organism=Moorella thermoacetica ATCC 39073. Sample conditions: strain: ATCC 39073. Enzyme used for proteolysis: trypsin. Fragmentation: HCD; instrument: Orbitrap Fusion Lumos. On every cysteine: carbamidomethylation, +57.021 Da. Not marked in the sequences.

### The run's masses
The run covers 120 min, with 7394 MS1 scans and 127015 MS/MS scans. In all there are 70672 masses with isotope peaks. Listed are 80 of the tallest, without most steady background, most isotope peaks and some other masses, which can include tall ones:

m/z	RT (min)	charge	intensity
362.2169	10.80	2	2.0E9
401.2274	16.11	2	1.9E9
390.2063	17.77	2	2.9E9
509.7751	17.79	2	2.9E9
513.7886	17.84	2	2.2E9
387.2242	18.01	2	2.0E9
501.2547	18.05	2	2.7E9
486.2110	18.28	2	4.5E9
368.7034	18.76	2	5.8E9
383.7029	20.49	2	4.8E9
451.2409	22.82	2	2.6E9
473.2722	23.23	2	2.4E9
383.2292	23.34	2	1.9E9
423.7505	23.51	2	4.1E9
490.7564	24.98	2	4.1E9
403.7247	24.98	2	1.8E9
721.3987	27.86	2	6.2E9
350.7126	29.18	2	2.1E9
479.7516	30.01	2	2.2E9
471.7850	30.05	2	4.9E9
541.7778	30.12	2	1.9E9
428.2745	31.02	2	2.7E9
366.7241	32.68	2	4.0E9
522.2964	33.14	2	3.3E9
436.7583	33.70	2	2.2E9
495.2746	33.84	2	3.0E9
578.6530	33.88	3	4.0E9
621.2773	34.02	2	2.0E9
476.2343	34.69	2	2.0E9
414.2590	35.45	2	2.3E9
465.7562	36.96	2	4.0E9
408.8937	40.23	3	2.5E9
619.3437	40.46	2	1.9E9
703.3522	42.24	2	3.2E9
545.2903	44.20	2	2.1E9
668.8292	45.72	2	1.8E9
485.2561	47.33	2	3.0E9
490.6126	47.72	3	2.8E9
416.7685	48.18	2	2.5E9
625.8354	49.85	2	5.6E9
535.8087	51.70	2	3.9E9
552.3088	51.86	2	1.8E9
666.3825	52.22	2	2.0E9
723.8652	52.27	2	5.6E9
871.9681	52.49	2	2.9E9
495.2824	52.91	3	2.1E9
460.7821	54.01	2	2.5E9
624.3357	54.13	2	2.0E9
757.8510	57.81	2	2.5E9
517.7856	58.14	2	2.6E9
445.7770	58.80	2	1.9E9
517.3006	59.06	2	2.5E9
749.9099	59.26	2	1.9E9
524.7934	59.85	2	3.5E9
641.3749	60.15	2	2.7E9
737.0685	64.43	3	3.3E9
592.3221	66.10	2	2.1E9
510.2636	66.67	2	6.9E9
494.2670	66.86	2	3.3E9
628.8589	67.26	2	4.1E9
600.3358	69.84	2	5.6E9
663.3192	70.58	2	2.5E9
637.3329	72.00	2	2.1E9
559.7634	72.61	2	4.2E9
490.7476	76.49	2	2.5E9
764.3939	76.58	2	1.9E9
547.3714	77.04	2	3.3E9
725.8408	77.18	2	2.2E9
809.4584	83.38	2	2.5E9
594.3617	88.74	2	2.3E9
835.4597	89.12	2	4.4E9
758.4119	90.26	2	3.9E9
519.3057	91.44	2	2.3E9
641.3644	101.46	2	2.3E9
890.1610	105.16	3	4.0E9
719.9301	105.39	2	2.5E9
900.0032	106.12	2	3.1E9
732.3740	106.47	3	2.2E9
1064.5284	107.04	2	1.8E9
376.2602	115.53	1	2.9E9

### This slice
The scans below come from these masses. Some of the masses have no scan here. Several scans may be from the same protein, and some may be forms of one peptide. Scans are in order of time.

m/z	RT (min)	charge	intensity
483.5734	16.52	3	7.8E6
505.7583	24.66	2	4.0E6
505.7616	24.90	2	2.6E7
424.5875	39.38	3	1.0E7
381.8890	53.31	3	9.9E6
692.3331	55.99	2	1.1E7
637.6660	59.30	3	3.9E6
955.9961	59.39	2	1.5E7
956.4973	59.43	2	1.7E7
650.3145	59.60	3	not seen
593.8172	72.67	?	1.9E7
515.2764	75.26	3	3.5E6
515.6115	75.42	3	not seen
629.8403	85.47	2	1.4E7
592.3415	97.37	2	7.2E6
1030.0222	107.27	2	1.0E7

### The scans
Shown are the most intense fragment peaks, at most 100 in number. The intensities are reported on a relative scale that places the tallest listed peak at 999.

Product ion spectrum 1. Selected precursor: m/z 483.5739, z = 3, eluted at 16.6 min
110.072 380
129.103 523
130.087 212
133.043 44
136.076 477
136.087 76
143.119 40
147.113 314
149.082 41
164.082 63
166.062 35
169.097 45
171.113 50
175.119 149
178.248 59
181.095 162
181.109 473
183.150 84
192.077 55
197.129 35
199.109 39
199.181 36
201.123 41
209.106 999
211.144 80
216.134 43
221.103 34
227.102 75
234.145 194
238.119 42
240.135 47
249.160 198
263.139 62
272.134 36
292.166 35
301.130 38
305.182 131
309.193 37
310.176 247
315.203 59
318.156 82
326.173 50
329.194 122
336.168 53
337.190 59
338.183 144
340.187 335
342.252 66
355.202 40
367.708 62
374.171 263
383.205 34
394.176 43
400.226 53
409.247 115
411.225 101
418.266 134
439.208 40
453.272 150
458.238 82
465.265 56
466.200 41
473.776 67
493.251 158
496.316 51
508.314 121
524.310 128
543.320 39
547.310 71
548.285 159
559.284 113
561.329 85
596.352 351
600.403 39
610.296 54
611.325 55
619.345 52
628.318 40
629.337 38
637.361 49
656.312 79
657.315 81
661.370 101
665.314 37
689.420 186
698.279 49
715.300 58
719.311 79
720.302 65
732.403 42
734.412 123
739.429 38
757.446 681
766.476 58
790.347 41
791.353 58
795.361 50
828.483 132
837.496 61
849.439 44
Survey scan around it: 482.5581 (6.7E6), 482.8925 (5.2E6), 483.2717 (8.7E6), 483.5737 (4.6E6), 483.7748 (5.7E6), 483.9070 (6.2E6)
Candidate sequences:
1. GGNNEKDPEVVYK - 0.99
Explained peaks: y1-H2O at 129.103 | y1-NH3 at 130.087 | immonium Y at 136.076 | y1 at 147.113 | y2-H2O at 292.166 | y2 at 310.176 | y6++ at 367.708 | y3 at 409.247 | y4 at 508.314 | y5-H2O at 619.345 | y5 at 637.361 | b7-NH3 at 698.279 | b7 at 715.300 | y6 at 734.412 | y7 at 849.439
Apparently also in the isolation window: AHAGGVYACTEGPR [z=3] - y1 at 175.119 | b2 at 209.106 | y3 at 329.194 | y4 at 458.238 | b6 at 493.251 | y5 at 559.284 | b7 at 656.312 | y6 at 719.311 | y7 at 790.347

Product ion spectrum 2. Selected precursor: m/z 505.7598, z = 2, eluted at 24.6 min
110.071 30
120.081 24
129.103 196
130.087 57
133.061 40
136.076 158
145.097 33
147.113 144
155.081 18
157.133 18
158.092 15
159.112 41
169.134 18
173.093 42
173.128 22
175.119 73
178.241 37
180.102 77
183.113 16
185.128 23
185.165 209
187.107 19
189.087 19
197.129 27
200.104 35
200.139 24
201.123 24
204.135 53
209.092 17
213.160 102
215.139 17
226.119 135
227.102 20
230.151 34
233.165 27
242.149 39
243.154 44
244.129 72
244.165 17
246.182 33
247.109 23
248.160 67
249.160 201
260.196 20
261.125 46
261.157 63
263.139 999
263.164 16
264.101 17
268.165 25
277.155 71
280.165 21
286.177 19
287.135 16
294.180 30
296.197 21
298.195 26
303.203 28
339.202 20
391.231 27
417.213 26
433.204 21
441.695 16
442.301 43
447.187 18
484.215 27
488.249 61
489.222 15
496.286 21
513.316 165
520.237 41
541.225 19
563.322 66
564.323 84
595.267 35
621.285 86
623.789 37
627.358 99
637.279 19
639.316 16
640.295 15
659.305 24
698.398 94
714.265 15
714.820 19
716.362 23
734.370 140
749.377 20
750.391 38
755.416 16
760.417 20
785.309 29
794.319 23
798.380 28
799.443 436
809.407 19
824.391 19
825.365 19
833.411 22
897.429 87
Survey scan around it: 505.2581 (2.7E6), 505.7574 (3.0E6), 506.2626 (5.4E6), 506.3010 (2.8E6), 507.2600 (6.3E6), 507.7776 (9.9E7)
Candidate sequences:
1. LYLTSGDNK - 0.99
Explained peaks: y1-H2O at 129.103 | y1-NH3 at 130.087 | immonium Y at 136.076 | y1 at 147.113 | y2-NH3 at 244.129 | a2 at 249.160 | y2 at 261.157 | b2 at 277.155 | y4 at 433.204 | y5 at 520.237 | y6 at 621.285 | y7-H2O at 716.362 | y7 at 734.370 | y8 at 897.429
Apparently also in the isolation window: LVTANPGIAR [z=2] - y1 at 175.119 | b2 at 213.160 | y5 at 513.316 | y6 at 627.358 | y7 at 698.398 | y8 at 799.443

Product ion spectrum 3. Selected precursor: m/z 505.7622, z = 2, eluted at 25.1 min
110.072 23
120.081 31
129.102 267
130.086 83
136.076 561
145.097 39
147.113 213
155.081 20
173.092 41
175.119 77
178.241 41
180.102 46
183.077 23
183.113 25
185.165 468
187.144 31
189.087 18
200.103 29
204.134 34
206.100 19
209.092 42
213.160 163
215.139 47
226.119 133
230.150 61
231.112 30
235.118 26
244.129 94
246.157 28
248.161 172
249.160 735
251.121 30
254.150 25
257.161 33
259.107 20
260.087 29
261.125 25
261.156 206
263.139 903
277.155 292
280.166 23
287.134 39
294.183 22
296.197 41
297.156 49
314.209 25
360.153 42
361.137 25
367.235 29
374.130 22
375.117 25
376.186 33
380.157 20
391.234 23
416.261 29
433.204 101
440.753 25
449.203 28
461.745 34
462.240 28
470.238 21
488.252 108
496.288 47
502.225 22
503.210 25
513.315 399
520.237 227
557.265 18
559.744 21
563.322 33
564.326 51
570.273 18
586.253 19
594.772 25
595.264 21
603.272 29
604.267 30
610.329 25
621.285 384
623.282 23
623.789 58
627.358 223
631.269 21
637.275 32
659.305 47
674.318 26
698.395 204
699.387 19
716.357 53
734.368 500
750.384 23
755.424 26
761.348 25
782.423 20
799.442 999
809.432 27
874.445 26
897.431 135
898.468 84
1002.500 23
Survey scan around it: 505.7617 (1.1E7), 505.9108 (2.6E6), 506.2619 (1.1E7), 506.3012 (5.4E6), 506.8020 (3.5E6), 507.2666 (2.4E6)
The same precursor as scan 2 and at about the same time. Recurring here: scan 2's b2, y1, y2, y4, y5, y6, y7 and y8.
Candidate sequences:
1. LYLTSGDNK - 0.99
Explained peaks: y1-H2O at 129.102 | y1-NH3 at 130.086 | immonium Y at 136.076 | y1 at 147.113 | y2-NH3 at 244.129 | a2 at 249.160 | internal-SGD at 260.087 | y2 at 261.156 | b2 at 277.155 | internal-TSGD at 361.137 | internal-SGDN at 374.130 | y3 at 376.186 | y4 at 433.204 | y5-H2O at 502.225 | y5-NH3 at 503.210 | y5 at 520.237 | y6-H2O at 603.272 | y6 at 621.285 | y7-H2O at 716.357 | y7 at 734.368 | y8 at 897.431
Apparently also in the isolation window: LVTANPGIAR [z=2] - y1 at 175.119 | b2 at 213.160 | y2 at 246.157 | b3 at 314.209 | y4 at 416.261 | y5 at 513.315 | y6 at 627.358 | y7 at 698.395 | y8 at 799.442

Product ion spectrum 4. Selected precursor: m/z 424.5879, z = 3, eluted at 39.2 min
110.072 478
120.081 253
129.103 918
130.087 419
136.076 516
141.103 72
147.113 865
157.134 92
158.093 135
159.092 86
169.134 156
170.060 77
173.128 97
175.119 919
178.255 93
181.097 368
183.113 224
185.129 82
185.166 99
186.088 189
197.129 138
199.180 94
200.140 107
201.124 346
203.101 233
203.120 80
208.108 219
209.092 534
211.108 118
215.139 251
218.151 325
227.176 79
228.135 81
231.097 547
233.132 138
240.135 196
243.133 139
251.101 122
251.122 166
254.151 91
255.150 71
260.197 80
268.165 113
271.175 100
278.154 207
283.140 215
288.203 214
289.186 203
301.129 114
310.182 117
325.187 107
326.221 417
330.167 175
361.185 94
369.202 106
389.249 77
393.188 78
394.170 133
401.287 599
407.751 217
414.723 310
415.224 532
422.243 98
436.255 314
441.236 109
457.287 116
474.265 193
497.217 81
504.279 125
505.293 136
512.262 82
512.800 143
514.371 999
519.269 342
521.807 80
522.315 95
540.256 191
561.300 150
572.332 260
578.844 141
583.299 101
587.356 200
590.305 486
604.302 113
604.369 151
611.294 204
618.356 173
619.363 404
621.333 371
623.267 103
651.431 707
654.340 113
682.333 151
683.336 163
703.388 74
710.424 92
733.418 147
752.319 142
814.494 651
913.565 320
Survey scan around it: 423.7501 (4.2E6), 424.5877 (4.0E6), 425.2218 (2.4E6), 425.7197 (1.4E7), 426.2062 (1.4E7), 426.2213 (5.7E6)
Candidate sequences:
1. KTEVYHLLLR - 0.99
Explained peaks: immonium H at 110.072 | immonium Y at 136.076 | y1-NH3 at 158.093 | y1 at 175.119 | y2-NH3 at 271.175 | y2 at 288.203 | y5++ at 326.221 | internal-TEV at 330.167 | y3 at 401.287 | y6++ at 407.751 | b4-NH3 at 441.236 | y7++ at 457.287 | y8-H2O++ at 512.800 | y4 at 514.371 | y8++ at 521.807 | y9++ at 572.332 | b5-NH3 at 604.302 | y5 at 651.431 | y6 at 814.494 | y7 at 913.565

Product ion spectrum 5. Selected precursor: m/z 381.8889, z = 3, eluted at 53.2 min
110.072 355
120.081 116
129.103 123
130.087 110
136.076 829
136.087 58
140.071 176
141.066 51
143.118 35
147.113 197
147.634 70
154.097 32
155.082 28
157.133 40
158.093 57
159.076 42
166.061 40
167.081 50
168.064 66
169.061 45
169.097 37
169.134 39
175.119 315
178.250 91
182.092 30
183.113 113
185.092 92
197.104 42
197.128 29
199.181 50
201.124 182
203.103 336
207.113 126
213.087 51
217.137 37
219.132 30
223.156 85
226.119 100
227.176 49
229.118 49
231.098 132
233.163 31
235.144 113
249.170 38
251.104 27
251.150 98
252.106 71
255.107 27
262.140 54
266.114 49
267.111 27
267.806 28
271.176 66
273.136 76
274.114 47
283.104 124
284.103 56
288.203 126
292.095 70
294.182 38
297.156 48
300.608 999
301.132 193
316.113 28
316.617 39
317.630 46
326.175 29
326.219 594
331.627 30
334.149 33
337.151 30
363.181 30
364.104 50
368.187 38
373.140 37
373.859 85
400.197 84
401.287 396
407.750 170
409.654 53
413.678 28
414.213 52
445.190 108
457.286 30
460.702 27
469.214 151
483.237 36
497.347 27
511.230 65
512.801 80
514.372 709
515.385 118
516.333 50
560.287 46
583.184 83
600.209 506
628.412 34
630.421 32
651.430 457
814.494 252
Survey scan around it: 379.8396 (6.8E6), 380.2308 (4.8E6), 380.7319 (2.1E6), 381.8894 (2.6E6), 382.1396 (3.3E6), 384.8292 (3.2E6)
Against scan 4, the neutral mass is about 128.10 Da lighter. Recurring here: scan 4's y2, y3, y4, y5, y5++, y6, y6++ and y7++.
Candidate sequences:
1. TEVYHLLLR - 0.99
Explained peaks: immonium H at 110.072 | immonium Y at 136.076 | y1-NH3 at 158.093 | y1 at 175.119 | internal-LL-CO at 199.181 | internal-EV-CO at 201.124 | a2 at 203.103 | b2-H2O at 213.087 | internal-HL-CO at 223.156 | internal-LL at 227.176 | internal-EV at 229.118 | b2 at 231.098 | internal-HL at 251.150 | y2-NH3 at 271.176 | internal-YH-CO at 273.136 | y2 at 288.203 | internal-YH at 301.132 | y5++ at 326.219 | b6-H2O++ at 363.181 | internal-VYH at 400.197 | y3 at 401.287 | y6++ at 407.750 | internal-YHL at 414.213 | y7++ at 457.286 | y4-NH3 at 497.347 | y8-H2O++ at 512.801 | y4 at 514.372 | y5 at 651.430 | y6 at 814.494

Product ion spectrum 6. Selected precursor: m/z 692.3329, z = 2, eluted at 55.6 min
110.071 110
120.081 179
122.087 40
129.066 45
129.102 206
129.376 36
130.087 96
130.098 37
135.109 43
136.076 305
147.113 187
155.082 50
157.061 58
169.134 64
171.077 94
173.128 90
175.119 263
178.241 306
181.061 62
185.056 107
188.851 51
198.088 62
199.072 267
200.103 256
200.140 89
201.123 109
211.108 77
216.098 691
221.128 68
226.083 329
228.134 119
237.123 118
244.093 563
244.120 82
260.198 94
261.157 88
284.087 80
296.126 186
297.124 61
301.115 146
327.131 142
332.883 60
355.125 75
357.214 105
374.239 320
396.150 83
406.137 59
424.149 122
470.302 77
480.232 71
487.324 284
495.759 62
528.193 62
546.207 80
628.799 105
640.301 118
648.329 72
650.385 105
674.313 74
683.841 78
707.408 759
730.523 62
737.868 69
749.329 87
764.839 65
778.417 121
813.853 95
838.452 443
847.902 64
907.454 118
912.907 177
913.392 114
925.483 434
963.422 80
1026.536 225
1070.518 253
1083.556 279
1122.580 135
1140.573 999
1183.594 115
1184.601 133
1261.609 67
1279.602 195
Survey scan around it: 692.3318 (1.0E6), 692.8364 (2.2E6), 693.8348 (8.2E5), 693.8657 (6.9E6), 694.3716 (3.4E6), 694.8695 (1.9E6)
Candidate sequences:
1. NEGGTSMGYLNLK - 0.99
Explained peaks: y1-H2O at 129.102 | y1-NH3 at 130.087 | immonium Y at 136.076 | y1 at 147.113 | internal-LN-CO at 200.140 | a2 at 216.098 | b2-H2O at 226.083 | internal-LN at 228.134 | b2 at 244.093 | y2 at 260.198 | b3-NH3 at 284.087 | b3 at 301.115 | y3-NH3 at 357.214 | y3 at 374.239 | y4-NH3 at 470.302 | y4 at 487.324 | y5 at 650.385 | y6 at 707.408 | y7 at 838.452 | y8 at 925.483 | y9 at 1026.536 | y10 at 1083.556 | y11-H2O at 1122.580 | y11 at 1140.573

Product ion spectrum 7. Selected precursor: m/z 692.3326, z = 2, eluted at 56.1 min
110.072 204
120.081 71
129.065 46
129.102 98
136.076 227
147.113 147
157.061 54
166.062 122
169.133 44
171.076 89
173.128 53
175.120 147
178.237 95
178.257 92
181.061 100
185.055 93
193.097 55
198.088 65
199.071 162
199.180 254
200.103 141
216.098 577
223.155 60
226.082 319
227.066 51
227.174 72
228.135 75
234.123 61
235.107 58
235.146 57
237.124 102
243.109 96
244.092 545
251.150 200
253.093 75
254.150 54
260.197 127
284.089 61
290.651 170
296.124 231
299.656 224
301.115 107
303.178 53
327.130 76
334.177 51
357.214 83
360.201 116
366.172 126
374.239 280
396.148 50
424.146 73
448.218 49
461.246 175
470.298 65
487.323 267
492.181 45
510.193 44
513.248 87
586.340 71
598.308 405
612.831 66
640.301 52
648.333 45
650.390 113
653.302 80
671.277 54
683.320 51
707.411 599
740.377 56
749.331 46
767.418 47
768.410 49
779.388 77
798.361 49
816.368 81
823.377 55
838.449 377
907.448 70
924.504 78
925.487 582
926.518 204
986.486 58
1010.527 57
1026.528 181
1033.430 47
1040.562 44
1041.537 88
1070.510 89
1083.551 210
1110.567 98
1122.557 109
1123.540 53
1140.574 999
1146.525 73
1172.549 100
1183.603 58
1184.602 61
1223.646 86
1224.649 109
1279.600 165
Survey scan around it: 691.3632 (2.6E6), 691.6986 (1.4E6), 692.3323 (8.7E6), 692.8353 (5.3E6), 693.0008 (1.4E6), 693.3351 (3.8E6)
Same precursor as scan 6. Shared peaks include scan 6's y4, y5, y6, y7, y8, y9, y10 and y11.
Candidate sequences:
1. NEGGTSMGYLNLK - 0.99
Explained peaks: y1-H2O at 129.102 | immonium Y at 136.076 | y1 at 147.113 | a2 at 216.098 | b2-H2O at 226.082 | b2-NH3 at 227.066 | internal-LN at 228.135 | b2 at 244.092 | y2 at 260.197 | b3-NH3 at 284.089 | b3 at 301.115 | internal-GYL at 334.177 | y3-NH3 at 357.214 | y3 at 374.239 | internal-GYLN at 448.218 | y4-NH3 at 470.298 | y4 at 487.323 | y5 at 650.390 | precursor-H2O++ at 683.320 | y6 at 707.411 | y7 at 838.449 | y8 at 925.487 | y9 at 1026.528 | y10 at 1083.551 | y11-H2O at 1122.557 | y11-NH3 at 1123.540 | y11 at 1140.574

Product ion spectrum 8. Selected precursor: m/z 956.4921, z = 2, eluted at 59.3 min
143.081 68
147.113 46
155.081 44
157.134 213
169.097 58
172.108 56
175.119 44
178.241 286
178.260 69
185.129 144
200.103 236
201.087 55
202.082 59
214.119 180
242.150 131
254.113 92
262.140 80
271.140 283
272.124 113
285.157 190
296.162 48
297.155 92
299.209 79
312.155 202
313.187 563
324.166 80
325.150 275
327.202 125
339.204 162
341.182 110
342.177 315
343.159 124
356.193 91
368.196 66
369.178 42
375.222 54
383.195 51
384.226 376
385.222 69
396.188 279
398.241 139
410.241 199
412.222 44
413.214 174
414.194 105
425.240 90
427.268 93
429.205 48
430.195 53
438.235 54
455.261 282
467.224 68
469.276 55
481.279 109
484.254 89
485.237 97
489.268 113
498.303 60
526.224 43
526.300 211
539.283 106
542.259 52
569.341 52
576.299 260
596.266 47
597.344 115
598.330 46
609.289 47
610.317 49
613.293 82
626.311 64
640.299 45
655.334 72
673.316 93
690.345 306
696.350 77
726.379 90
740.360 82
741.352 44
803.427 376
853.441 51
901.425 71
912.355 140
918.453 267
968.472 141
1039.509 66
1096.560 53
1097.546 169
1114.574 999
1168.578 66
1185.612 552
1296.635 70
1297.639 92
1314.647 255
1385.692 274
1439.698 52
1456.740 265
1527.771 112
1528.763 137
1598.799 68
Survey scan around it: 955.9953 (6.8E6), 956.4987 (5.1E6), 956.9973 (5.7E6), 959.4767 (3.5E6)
Candidate sequences:
1. AIQAAAAEAPVDLNSNLDK as its M+1 isotope - 0.99
Explained peaks: internal-AA at 143.081 | y1 at 147.113 | a2 at 157.134 | internal-AP at 169.097 | internal-QA-CO at 172.108 | b2 at 185.129 | internal-QA at 200.103 | internal-AE at 201.087 | internal-NS at 202.082 | internal-AAA at 214.119 | internal-IQ at 242.150 | internal-AAE-H2O at 254.113 | y2 at 262.140 | internal-QAA at 271.140 | internal-AAE at 272.124 | internal-AAAA at 285.157 | b3-NH3 at 296.162 | internal-PVD at 312.155 | b3 at 313.187 | internal-QAAA at 342.177 | internal-DLN at 343.159 | internal-AEAP at 369.178 | y3 at 375.222 | internal-APVD at 383.195 | b4 at 384.226 | internal-PVDL at 425.240 | a5 at 427.268 | internal-DLNS at 430.195 | b5-NH3 at 438.235 | b5 at 455.261 | y4 at 489.268 | a6 at 498.303 | b6 at 526.300 | internal-PVDLN at 539.283 | y5 at 576.299 | internal-PVDLNS at 626.311 | y6-NH3 at 673.316 | y6 at 690.345 | b8 at 726.379 | y7 at 803.427 | y8-NH3 at 901.425 | y8 at 918.453 | y10-H2O at 1096.560 | y10-NH3 at 1097.546 | y10 at 1114.574 | y11-NH3 at 1168.578 | y11 at 1185.612 | y12-H2O at 1296.635 | y12-NH3 at 1297.639 | y12 at 1314.647 | y13 at 1385.692 | y14-NH3 at 1439.698 | y14 at 1456.740 | y15 at 1527.771 | y15 13C at 1528.763 | y16 at 1598.799

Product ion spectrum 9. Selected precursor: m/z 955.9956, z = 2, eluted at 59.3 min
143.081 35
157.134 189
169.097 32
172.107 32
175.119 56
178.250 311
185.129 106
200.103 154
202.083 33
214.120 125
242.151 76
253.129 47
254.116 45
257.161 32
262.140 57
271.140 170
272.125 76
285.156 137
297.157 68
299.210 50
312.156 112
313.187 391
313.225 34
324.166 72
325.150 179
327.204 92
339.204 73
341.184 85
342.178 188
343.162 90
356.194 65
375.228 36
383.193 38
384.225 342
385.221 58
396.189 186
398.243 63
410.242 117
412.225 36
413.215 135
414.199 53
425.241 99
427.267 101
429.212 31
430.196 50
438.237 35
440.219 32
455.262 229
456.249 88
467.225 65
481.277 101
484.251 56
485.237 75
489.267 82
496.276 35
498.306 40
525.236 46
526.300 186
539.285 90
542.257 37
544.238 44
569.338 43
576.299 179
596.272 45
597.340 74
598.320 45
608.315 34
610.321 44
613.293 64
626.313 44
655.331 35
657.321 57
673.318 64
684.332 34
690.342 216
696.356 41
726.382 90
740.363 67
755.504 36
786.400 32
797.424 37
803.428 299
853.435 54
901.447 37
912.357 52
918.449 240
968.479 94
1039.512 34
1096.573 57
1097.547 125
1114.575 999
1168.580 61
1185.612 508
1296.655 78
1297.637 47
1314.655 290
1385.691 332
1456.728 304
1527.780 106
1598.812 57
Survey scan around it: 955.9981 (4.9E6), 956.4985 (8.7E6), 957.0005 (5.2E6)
Candidate sequences:
1. AIQAAAAEAPVDLNSNLDK - 0.99
Explained peaks: internal-AA at 143.081 | a2 at 157.134 | internal-AP at 169.097 | internal-QA-CO at 172.107 | b2 at 185.129 | internal-QA at 200.103 | internal-NS at 202.083 | internal-AAA at 214.120 | internal-IQ at 242.151 | internal-AAE-H2O at 254.116 | y2 at 262.140 | internal-QAA at 271.140 | internal-AAE at 272.125 | internal-AAAA at 285.156 | internal-PVD at 312.156 | b3 at 313.187 | internal-QAAA at 342.178 | internal-DLN at 343.162 | y3 at 375.228 | internal-APVD at 383.193 | b4 at 384.225 | internal-PVDL at 425.241 | a5 at 427.267 | internal-LNSN at 429.212 | internal-DLNS at 430.196 | b5-NH3 at 438.237 | b5 at 455.262 | y4 at 489.267 | a6 at 498.306 | b6 at 526.300 | internal-PVDLN at 539.285 | a7 at 569.338 | y5 at 576.299 | b7 at 597.340 | internal-PVDLNS at 626.313 | y6-NH3 at 673.318 | y6 at 690.342 | b8 at 726.382 | y7-NH3 at 786.400 | b9 at 797.424 | y7 at 803.428 | y8 at 918.449 | y10-H2O at 1096.573 | y10-NH3 at 1097.547 | y10 at 1114.575 | y11-NH3 at 1168.580 | y11 at 1185.612 | y12-H2O at 1296.655 | y12-NH3 at 1297.637 | y12 at 1314.655 | y13 at 1385.691 | y14 at 1456.728 | y15 at 1527.780 | y16 at 1598.812

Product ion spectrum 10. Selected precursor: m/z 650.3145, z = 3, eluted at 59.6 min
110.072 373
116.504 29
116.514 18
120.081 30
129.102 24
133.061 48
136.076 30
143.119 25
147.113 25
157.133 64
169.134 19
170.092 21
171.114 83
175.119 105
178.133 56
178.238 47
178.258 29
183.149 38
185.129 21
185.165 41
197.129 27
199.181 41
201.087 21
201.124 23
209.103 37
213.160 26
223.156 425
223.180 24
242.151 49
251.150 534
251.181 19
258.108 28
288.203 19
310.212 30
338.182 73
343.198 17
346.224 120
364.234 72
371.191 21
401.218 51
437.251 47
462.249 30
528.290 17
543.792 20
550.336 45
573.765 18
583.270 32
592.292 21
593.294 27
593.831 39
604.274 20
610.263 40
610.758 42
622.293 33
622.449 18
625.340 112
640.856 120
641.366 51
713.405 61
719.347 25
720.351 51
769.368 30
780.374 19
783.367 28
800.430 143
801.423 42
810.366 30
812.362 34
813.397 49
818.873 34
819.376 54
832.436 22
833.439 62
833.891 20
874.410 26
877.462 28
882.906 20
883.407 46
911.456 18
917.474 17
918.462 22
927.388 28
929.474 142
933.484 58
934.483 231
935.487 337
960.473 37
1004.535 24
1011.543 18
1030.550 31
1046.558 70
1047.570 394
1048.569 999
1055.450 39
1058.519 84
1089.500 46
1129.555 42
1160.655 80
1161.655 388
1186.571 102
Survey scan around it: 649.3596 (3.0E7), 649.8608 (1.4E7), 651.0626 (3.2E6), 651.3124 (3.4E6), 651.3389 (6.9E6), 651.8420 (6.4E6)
Candidate sequences: no reliable match

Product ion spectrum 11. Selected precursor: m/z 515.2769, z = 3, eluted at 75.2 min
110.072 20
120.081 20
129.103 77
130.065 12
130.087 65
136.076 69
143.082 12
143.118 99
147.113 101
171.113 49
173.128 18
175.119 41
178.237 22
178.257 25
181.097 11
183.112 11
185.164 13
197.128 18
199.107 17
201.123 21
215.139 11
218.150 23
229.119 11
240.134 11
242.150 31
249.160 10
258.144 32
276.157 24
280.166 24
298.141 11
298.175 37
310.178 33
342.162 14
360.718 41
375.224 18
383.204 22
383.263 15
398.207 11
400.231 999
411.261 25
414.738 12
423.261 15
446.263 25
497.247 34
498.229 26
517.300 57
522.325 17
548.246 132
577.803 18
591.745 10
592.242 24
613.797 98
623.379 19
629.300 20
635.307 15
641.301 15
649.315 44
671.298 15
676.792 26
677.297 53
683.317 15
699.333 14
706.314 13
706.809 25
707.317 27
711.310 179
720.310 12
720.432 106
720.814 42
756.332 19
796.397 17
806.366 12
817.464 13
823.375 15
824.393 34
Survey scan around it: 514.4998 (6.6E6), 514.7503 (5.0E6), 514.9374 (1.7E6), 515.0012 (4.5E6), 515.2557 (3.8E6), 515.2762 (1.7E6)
Candidate sequences:
1. ERFDYLPTVIYK - 0.99
Explained peaks: immonium F at 120.081 | y1-H2O at 129.103 | y1-NH3 at 130.087 | immonium Y at 136.076 | y1 at 147.113 | internal-PTV-H2O at 280.166 | internal-PTV at 298.175 | y2 at 310.178 | y6++ at 360.718 | internal-LPTV at 411.261 | y3 at 423.261 | y4 at 522.325 | b4 at 548.246 | y5 at 623.379 | a5 at 683.317 | b5 at 711.310 | y6 at 720.432 | a6 at 796.397 | b6 at 824.393

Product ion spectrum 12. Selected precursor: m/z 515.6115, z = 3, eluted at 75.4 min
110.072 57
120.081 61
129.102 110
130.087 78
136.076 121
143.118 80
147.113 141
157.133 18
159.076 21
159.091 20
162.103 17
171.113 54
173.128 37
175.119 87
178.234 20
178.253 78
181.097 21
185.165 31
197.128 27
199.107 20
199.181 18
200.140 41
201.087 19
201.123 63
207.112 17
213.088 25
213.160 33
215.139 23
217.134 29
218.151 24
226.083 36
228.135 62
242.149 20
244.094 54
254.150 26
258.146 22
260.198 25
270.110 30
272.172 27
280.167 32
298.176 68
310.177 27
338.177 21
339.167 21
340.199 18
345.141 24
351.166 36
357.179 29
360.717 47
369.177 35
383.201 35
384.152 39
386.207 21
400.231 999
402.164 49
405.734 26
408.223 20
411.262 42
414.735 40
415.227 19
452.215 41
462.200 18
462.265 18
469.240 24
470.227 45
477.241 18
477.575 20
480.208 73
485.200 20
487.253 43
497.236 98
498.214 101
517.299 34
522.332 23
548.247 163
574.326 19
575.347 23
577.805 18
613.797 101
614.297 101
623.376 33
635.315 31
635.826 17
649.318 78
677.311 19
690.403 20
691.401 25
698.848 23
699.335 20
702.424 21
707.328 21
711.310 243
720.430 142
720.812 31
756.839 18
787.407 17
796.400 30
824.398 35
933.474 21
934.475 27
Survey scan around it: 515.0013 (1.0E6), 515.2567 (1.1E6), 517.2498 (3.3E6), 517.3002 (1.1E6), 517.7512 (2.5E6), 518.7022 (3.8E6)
Candidate sequences:
1. ERFDYLPTVIYK as its M+1 isotope - 0.99
Explained peaks: immonium F at 120.081 | y1-H2O at 129.102 | y1-NH3 at 130.087 | immonium Y at 136.076 | y1 at 147.113 | internal-PTV-H2O at 280.167 | internal-PTV at 298.176 | y2 at 310.177 | y6++ at 360.717 | internal-LPTV at 411.262 | y4 at 522.332 | b4 at 548.247 | internal-PTVIY at 574.326 | y5 at 623.376 | y6-H2O at 702.424 | b5 at 711.310 | y6 at 720.430 | a6 at 796.400 | b6 at 824.398

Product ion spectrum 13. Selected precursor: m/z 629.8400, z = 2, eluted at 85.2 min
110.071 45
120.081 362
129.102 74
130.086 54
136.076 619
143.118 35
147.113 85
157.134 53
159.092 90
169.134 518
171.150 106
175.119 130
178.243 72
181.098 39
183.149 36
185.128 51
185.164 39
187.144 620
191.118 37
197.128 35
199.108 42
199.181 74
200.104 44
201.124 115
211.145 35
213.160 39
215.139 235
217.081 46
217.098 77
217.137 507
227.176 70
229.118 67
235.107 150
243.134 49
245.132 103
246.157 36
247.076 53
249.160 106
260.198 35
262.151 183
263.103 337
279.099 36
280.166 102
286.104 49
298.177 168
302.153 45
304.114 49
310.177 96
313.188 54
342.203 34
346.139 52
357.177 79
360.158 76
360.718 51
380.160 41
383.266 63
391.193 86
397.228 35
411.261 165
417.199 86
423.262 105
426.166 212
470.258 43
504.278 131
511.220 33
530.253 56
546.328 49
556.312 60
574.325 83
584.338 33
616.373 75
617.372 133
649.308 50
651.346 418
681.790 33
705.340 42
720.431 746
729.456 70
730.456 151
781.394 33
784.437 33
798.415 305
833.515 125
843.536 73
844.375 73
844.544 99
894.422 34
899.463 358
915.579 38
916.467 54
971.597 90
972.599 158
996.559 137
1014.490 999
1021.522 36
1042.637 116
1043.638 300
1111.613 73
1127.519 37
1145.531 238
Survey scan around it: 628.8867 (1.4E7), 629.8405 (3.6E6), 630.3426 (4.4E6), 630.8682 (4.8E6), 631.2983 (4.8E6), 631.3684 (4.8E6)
Compared with scan 11, the neutral mass is about 285.14 Da lighter. Recurring here: scan 11's y1, y2, y3, y6 and y6++. Shifted by that mass: that scan's b4 to 263.103 (b2 here), b5 to 426.166 (b3 here).
Candidate sequences:
1. FDYLPTVIYK - 0.99
Explained peaks: immonium F at 120.081 | y1-H2O at 129.102 | y1-NH3 at 130.086 | immonium Y at 136.076 | y1 at 147.113 | a2 at 235.107 | b2 at 263.103 | internal-PTV-H2O at 280.166 | internal-PTV at 298.177 | y2 at 310.177 | y6++ at 360.718 | internal-LPTV at 411.261 | y3 at 423.262 | b3 at 426.166 | y9++ at 556.312 | internal-PTVIY at 574.325 | y6 at 720.431 | y7 at 833.515 | y9 at 1111.613
Apparently also in the isolation window: LMDTFFIESR [z=2] - y1 at 175.119 | b2 at 245.132 | y2 at 262.151 | b3 at 360.158 | y3 at 391.193 | y4 at 504.278 | y5 at 651.346 | y6 at 798.415 | y7 at 899.463 | y8 at 1014.490 | y9 at 1145.531

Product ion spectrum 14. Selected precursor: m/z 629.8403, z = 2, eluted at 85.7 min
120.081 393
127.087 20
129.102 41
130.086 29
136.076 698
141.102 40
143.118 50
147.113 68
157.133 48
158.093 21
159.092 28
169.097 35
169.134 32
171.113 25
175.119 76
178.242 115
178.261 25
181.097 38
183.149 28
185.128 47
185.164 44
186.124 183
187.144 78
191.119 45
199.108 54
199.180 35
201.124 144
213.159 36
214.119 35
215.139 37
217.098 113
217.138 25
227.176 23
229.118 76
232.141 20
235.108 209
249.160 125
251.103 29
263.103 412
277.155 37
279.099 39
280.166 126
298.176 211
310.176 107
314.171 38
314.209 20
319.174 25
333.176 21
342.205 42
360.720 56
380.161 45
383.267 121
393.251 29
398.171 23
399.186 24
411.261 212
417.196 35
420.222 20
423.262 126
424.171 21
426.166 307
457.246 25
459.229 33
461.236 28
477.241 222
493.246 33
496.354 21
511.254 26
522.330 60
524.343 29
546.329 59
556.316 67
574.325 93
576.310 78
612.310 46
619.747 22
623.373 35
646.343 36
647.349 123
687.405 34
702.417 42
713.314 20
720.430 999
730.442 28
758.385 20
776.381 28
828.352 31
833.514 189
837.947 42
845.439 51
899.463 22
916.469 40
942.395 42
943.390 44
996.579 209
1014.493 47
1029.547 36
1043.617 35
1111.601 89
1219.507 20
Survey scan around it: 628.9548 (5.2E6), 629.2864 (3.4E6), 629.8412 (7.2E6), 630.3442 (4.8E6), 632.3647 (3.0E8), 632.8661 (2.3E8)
Same precursor as scan 13. The peaks in common include scan 13's b3, y1, y2, y3, y6, y6++, y7 and y9.
Candidate sequences:
1. FDYLPTVIYK - 0.99
Explained peaks: immonium F at 120.081 | y1-H2O at 129.102 | y1-NH3 at 130.086 | immonium Y at 136.076 | y1 at 147.113 | internal-PT-CO at 171.113 | internal-PT-H2O at 181.097 | internal-VI-CO at 185.164 | internal-PT at 199.108 | internal-TV at 201.124 | internal-VI at 213.159 | a2 at 235.108 | internal-YL-CO at 249.160 | internal-DY-CO at 251.103 | b2 at 263.103 | internal-YL at 277.155 | internal-DY at 279.099 | internal-PTV-H2O at 280.166 | internal-PTV at 298.176 | y2 at 310.176 | internal-TVI at 314.209 | y6++ at 360.720 | a3 at 398.171 | internal-LPTV at 411.261 | y3 at 423.262 | b3 at 426.166 | y4 at 522.330 | internal-PTVIY at 574.325 | y5 at 623.373 | y6-H2O at 702.417 | y6 at 720.430 | y7 at 833.514 | y8 at 996.579 | y9 at 1111.601

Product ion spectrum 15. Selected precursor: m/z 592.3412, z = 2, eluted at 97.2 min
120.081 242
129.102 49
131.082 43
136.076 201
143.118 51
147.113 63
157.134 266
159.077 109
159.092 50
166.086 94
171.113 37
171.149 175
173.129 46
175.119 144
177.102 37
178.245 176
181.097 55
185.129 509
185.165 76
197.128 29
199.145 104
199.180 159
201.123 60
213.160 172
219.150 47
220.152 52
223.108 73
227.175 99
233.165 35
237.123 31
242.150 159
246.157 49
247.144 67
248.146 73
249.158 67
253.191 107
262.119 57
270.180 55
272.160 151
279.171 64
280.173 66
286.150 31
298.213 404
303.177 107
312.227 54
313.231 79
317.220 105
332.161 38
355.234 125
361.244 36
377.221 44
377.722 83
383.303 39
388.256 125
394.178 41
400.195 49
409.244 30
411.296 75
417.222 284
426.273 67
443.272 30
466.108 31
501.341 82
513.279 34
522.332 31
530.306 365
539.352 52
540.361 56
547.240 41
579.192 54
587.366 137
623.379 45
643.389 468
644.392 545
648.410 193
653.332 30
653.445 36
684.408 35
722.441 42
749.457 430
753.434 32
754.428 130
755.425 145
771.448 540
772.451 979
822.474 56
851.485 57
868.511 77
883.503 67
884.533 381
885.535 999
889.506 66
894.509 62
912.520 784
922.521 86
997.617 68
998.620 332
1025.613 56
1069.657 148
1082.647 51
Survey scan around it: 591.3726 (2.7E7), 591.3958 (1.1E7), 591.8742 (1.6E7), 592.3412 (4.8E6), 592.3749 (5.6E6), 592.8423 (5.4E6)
Candidate sequences:
1. TGIYTFIAGLK - 0.99
Explained peaks: immonium F at 120.081 | y1-H2O at 129.102 | a2 at 131.082 | immonium Y at 136.076 | y1 at 147.113 | b2 at 159.077 | b3 at 272.160 | y3 at 317.220 | y4 at 388.256 | y5 at 501.341 | y6 at 648.410 | y7 at 749.457 | y8-H2O at 894.509 | y8 at 912.520 | y9 at 1025.613
Apparently also in the isolation window: LAILQLLNQR [z=2] - y1 at 175.119 | b2 at 185.129 | b3 at 298.213 | y2 at 303.177 | b4 at 411.296 | y3 at 417.222 | y4 at 530.306 | y5 at 643.389 | y6 at 771.448 | y7 at 884.533 | y8 at 997.617

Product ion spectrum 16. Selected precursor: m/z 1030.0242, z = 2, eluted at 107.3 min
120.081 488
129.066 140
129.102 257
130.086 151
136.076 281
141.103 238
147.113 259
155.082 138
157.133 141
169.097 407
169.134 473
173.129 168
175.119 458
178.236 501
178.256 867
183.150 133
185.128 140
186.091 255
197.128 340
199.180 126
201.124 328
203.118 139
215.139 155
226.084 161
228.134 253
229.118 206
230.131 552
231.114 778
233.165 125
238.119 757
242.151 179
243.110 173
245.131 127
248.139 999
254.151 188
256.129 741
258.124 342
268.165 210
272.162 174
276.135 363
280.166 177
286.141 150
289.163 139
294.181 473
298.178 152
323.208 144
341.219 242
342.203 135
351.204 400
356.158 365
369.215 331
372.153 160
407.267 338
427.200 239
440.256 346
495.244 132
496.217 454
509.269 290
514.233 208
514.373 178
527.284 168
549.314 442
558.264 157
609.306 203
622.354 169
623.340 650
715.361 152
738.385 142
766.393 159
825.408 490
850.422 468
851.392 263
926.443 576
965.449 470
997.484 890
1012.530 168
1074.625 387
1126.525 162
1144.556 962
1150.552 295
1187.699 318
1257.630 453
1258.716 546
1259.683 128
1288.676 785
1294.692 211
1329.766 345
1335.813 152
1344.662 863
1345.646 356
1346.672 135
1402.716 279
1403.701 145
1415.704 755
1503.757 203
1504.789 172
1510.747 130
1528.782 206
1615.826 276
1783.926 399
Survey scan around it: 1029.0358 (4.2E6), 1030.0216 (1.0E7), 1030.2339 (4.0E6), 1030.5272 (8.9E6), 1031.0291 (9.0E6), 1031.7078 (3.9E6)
Candidate sequences:
1. QFPASLASLFATSDSELFK - 0.99
Explained peaks: immonium F at 120.081 | y1-H2O at 129.102 | y1-NH3 at 130.086 | y1 at 147.113 | internal-PAS-H2O at 238.119 | a2 at 248.139 | internal-ASL-H2O at 254.151 | internal-PAS at 256.129 | b2-H2O at 258.124 | internal-ASL at 272.162 | b2 at 276.135 | y2 at 294.181 | b3-NH3 at 356.158 | internal-PASL at 369.215 | y3 at 407.267 | b4-NH3 at 427.200 | b5-NH3 at 514.233 | internal-PASLAS at 527.284 | y5 at 623.340 | y7 at 825.408 | y8 at 926.443 | y9 at 997.484 | y10-H2O at 1126.525 | y10 at 1144.556 | y11 at 1257.630 | y12 at 1344.662 | y13 at 1415.704 | y14 at 1528.782 | y15 at 1615.826 | y17 at 1783.926
Apparently also in the isolation window: EDDPVTNPLIDWDFLNR [z=2] - y1 at 175.119 | y2 at 289.163 | y4 at 549.314 | y6 at 850.422 | y7 at 965.449 | y10 at 1288.676 | y11 at 1402.716 | y12 at 1503.757

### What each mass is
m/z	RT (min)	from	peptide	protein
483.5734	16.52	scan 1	GGNNEKDPEVVYK	CRISPR-associated protein CXXC-CXXC domain-containing protein (Q2RHQ6)
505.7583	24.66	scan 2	LYLTSGDNK	CRISPR-associated protein CXXC-CXXC domain-containing protein (Q2RHQ6)
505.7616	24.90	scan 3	LYLTSGDNK	CRISPR-associated protein CXXC-CXXC domain-containing protein (Q2RHQ6)
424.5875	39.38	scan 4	KTEVYHLLLR	CRISPR-associated protein CXXC-CXXC domain-containing protein (Q2RHQ6)
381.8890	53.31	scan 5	TEVYHLLLR	CRISPR-associated protein CXXC-CXXC domain-containing protein (Q2RHQ6)
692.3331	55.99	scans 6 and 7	NEGGTSMGYLNLK	CRISPR-associated protein CXXC-CXXC domain-containing protein (Q2RHQ6)
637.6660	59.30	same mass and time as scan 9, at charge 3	AIQAAAAEAPVDLNSNLDK	CRISPR-associated protein CXXC-CXXC domain-containing protein (Q2RHQ6)
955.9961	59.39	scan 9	AIQAAAAEAPVDLNSNLDK	CRISPR-associated protein CXXC-CXXC domain-containing protein (Q2RHQ6)
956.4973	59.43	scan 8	AIQAAAAEAPVDLNSNLDK as its M+1 isotope	CRISPR-associated protein CXXC-CXXC domain-containing protein (Q2RHQ6)
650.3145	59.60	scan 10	no label	-
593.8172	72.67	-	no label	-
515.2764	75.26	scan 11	ERFDYLPTVIYK	CRISPR-associated protein CXXC-CXXC domain-containing protein (Q2RHQ6)
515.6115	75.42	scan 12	ERFDYLPTVIYK as its M+1 isotope	CRISPR-associated protein CXXC-CXXC domain-containing protein (Q2RHQ6)
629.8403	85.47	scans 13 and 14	FDYLPTVIYK	CRISPR-associated protein CXXC-CXXC domain-containing protein (Q2RHQ6)
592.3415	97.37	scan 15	TGIYTFIAGLK	CRISPR-associated protein CXXC-CXXC domain-containing protein (Q2RHQ6)
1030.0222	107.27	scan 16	QFPASLASLFATSDSELFK	CRISPR-associated protein CXXC-CXXC domain-containing protein (Q2RHQ6)

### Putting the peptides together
- Scans 1, 2, 3, 4, 5, 6, 7, 8, 9, 11, 12, 13, 14, 15 and 16: 10 peptides of CRISPR-associated protein CXXC-CXXC domain-containing protein (Moth_1732, Q2RHQ6). These scans cover residues 330-341, 349-361, 386-417 and 432-480 of its 492 residues.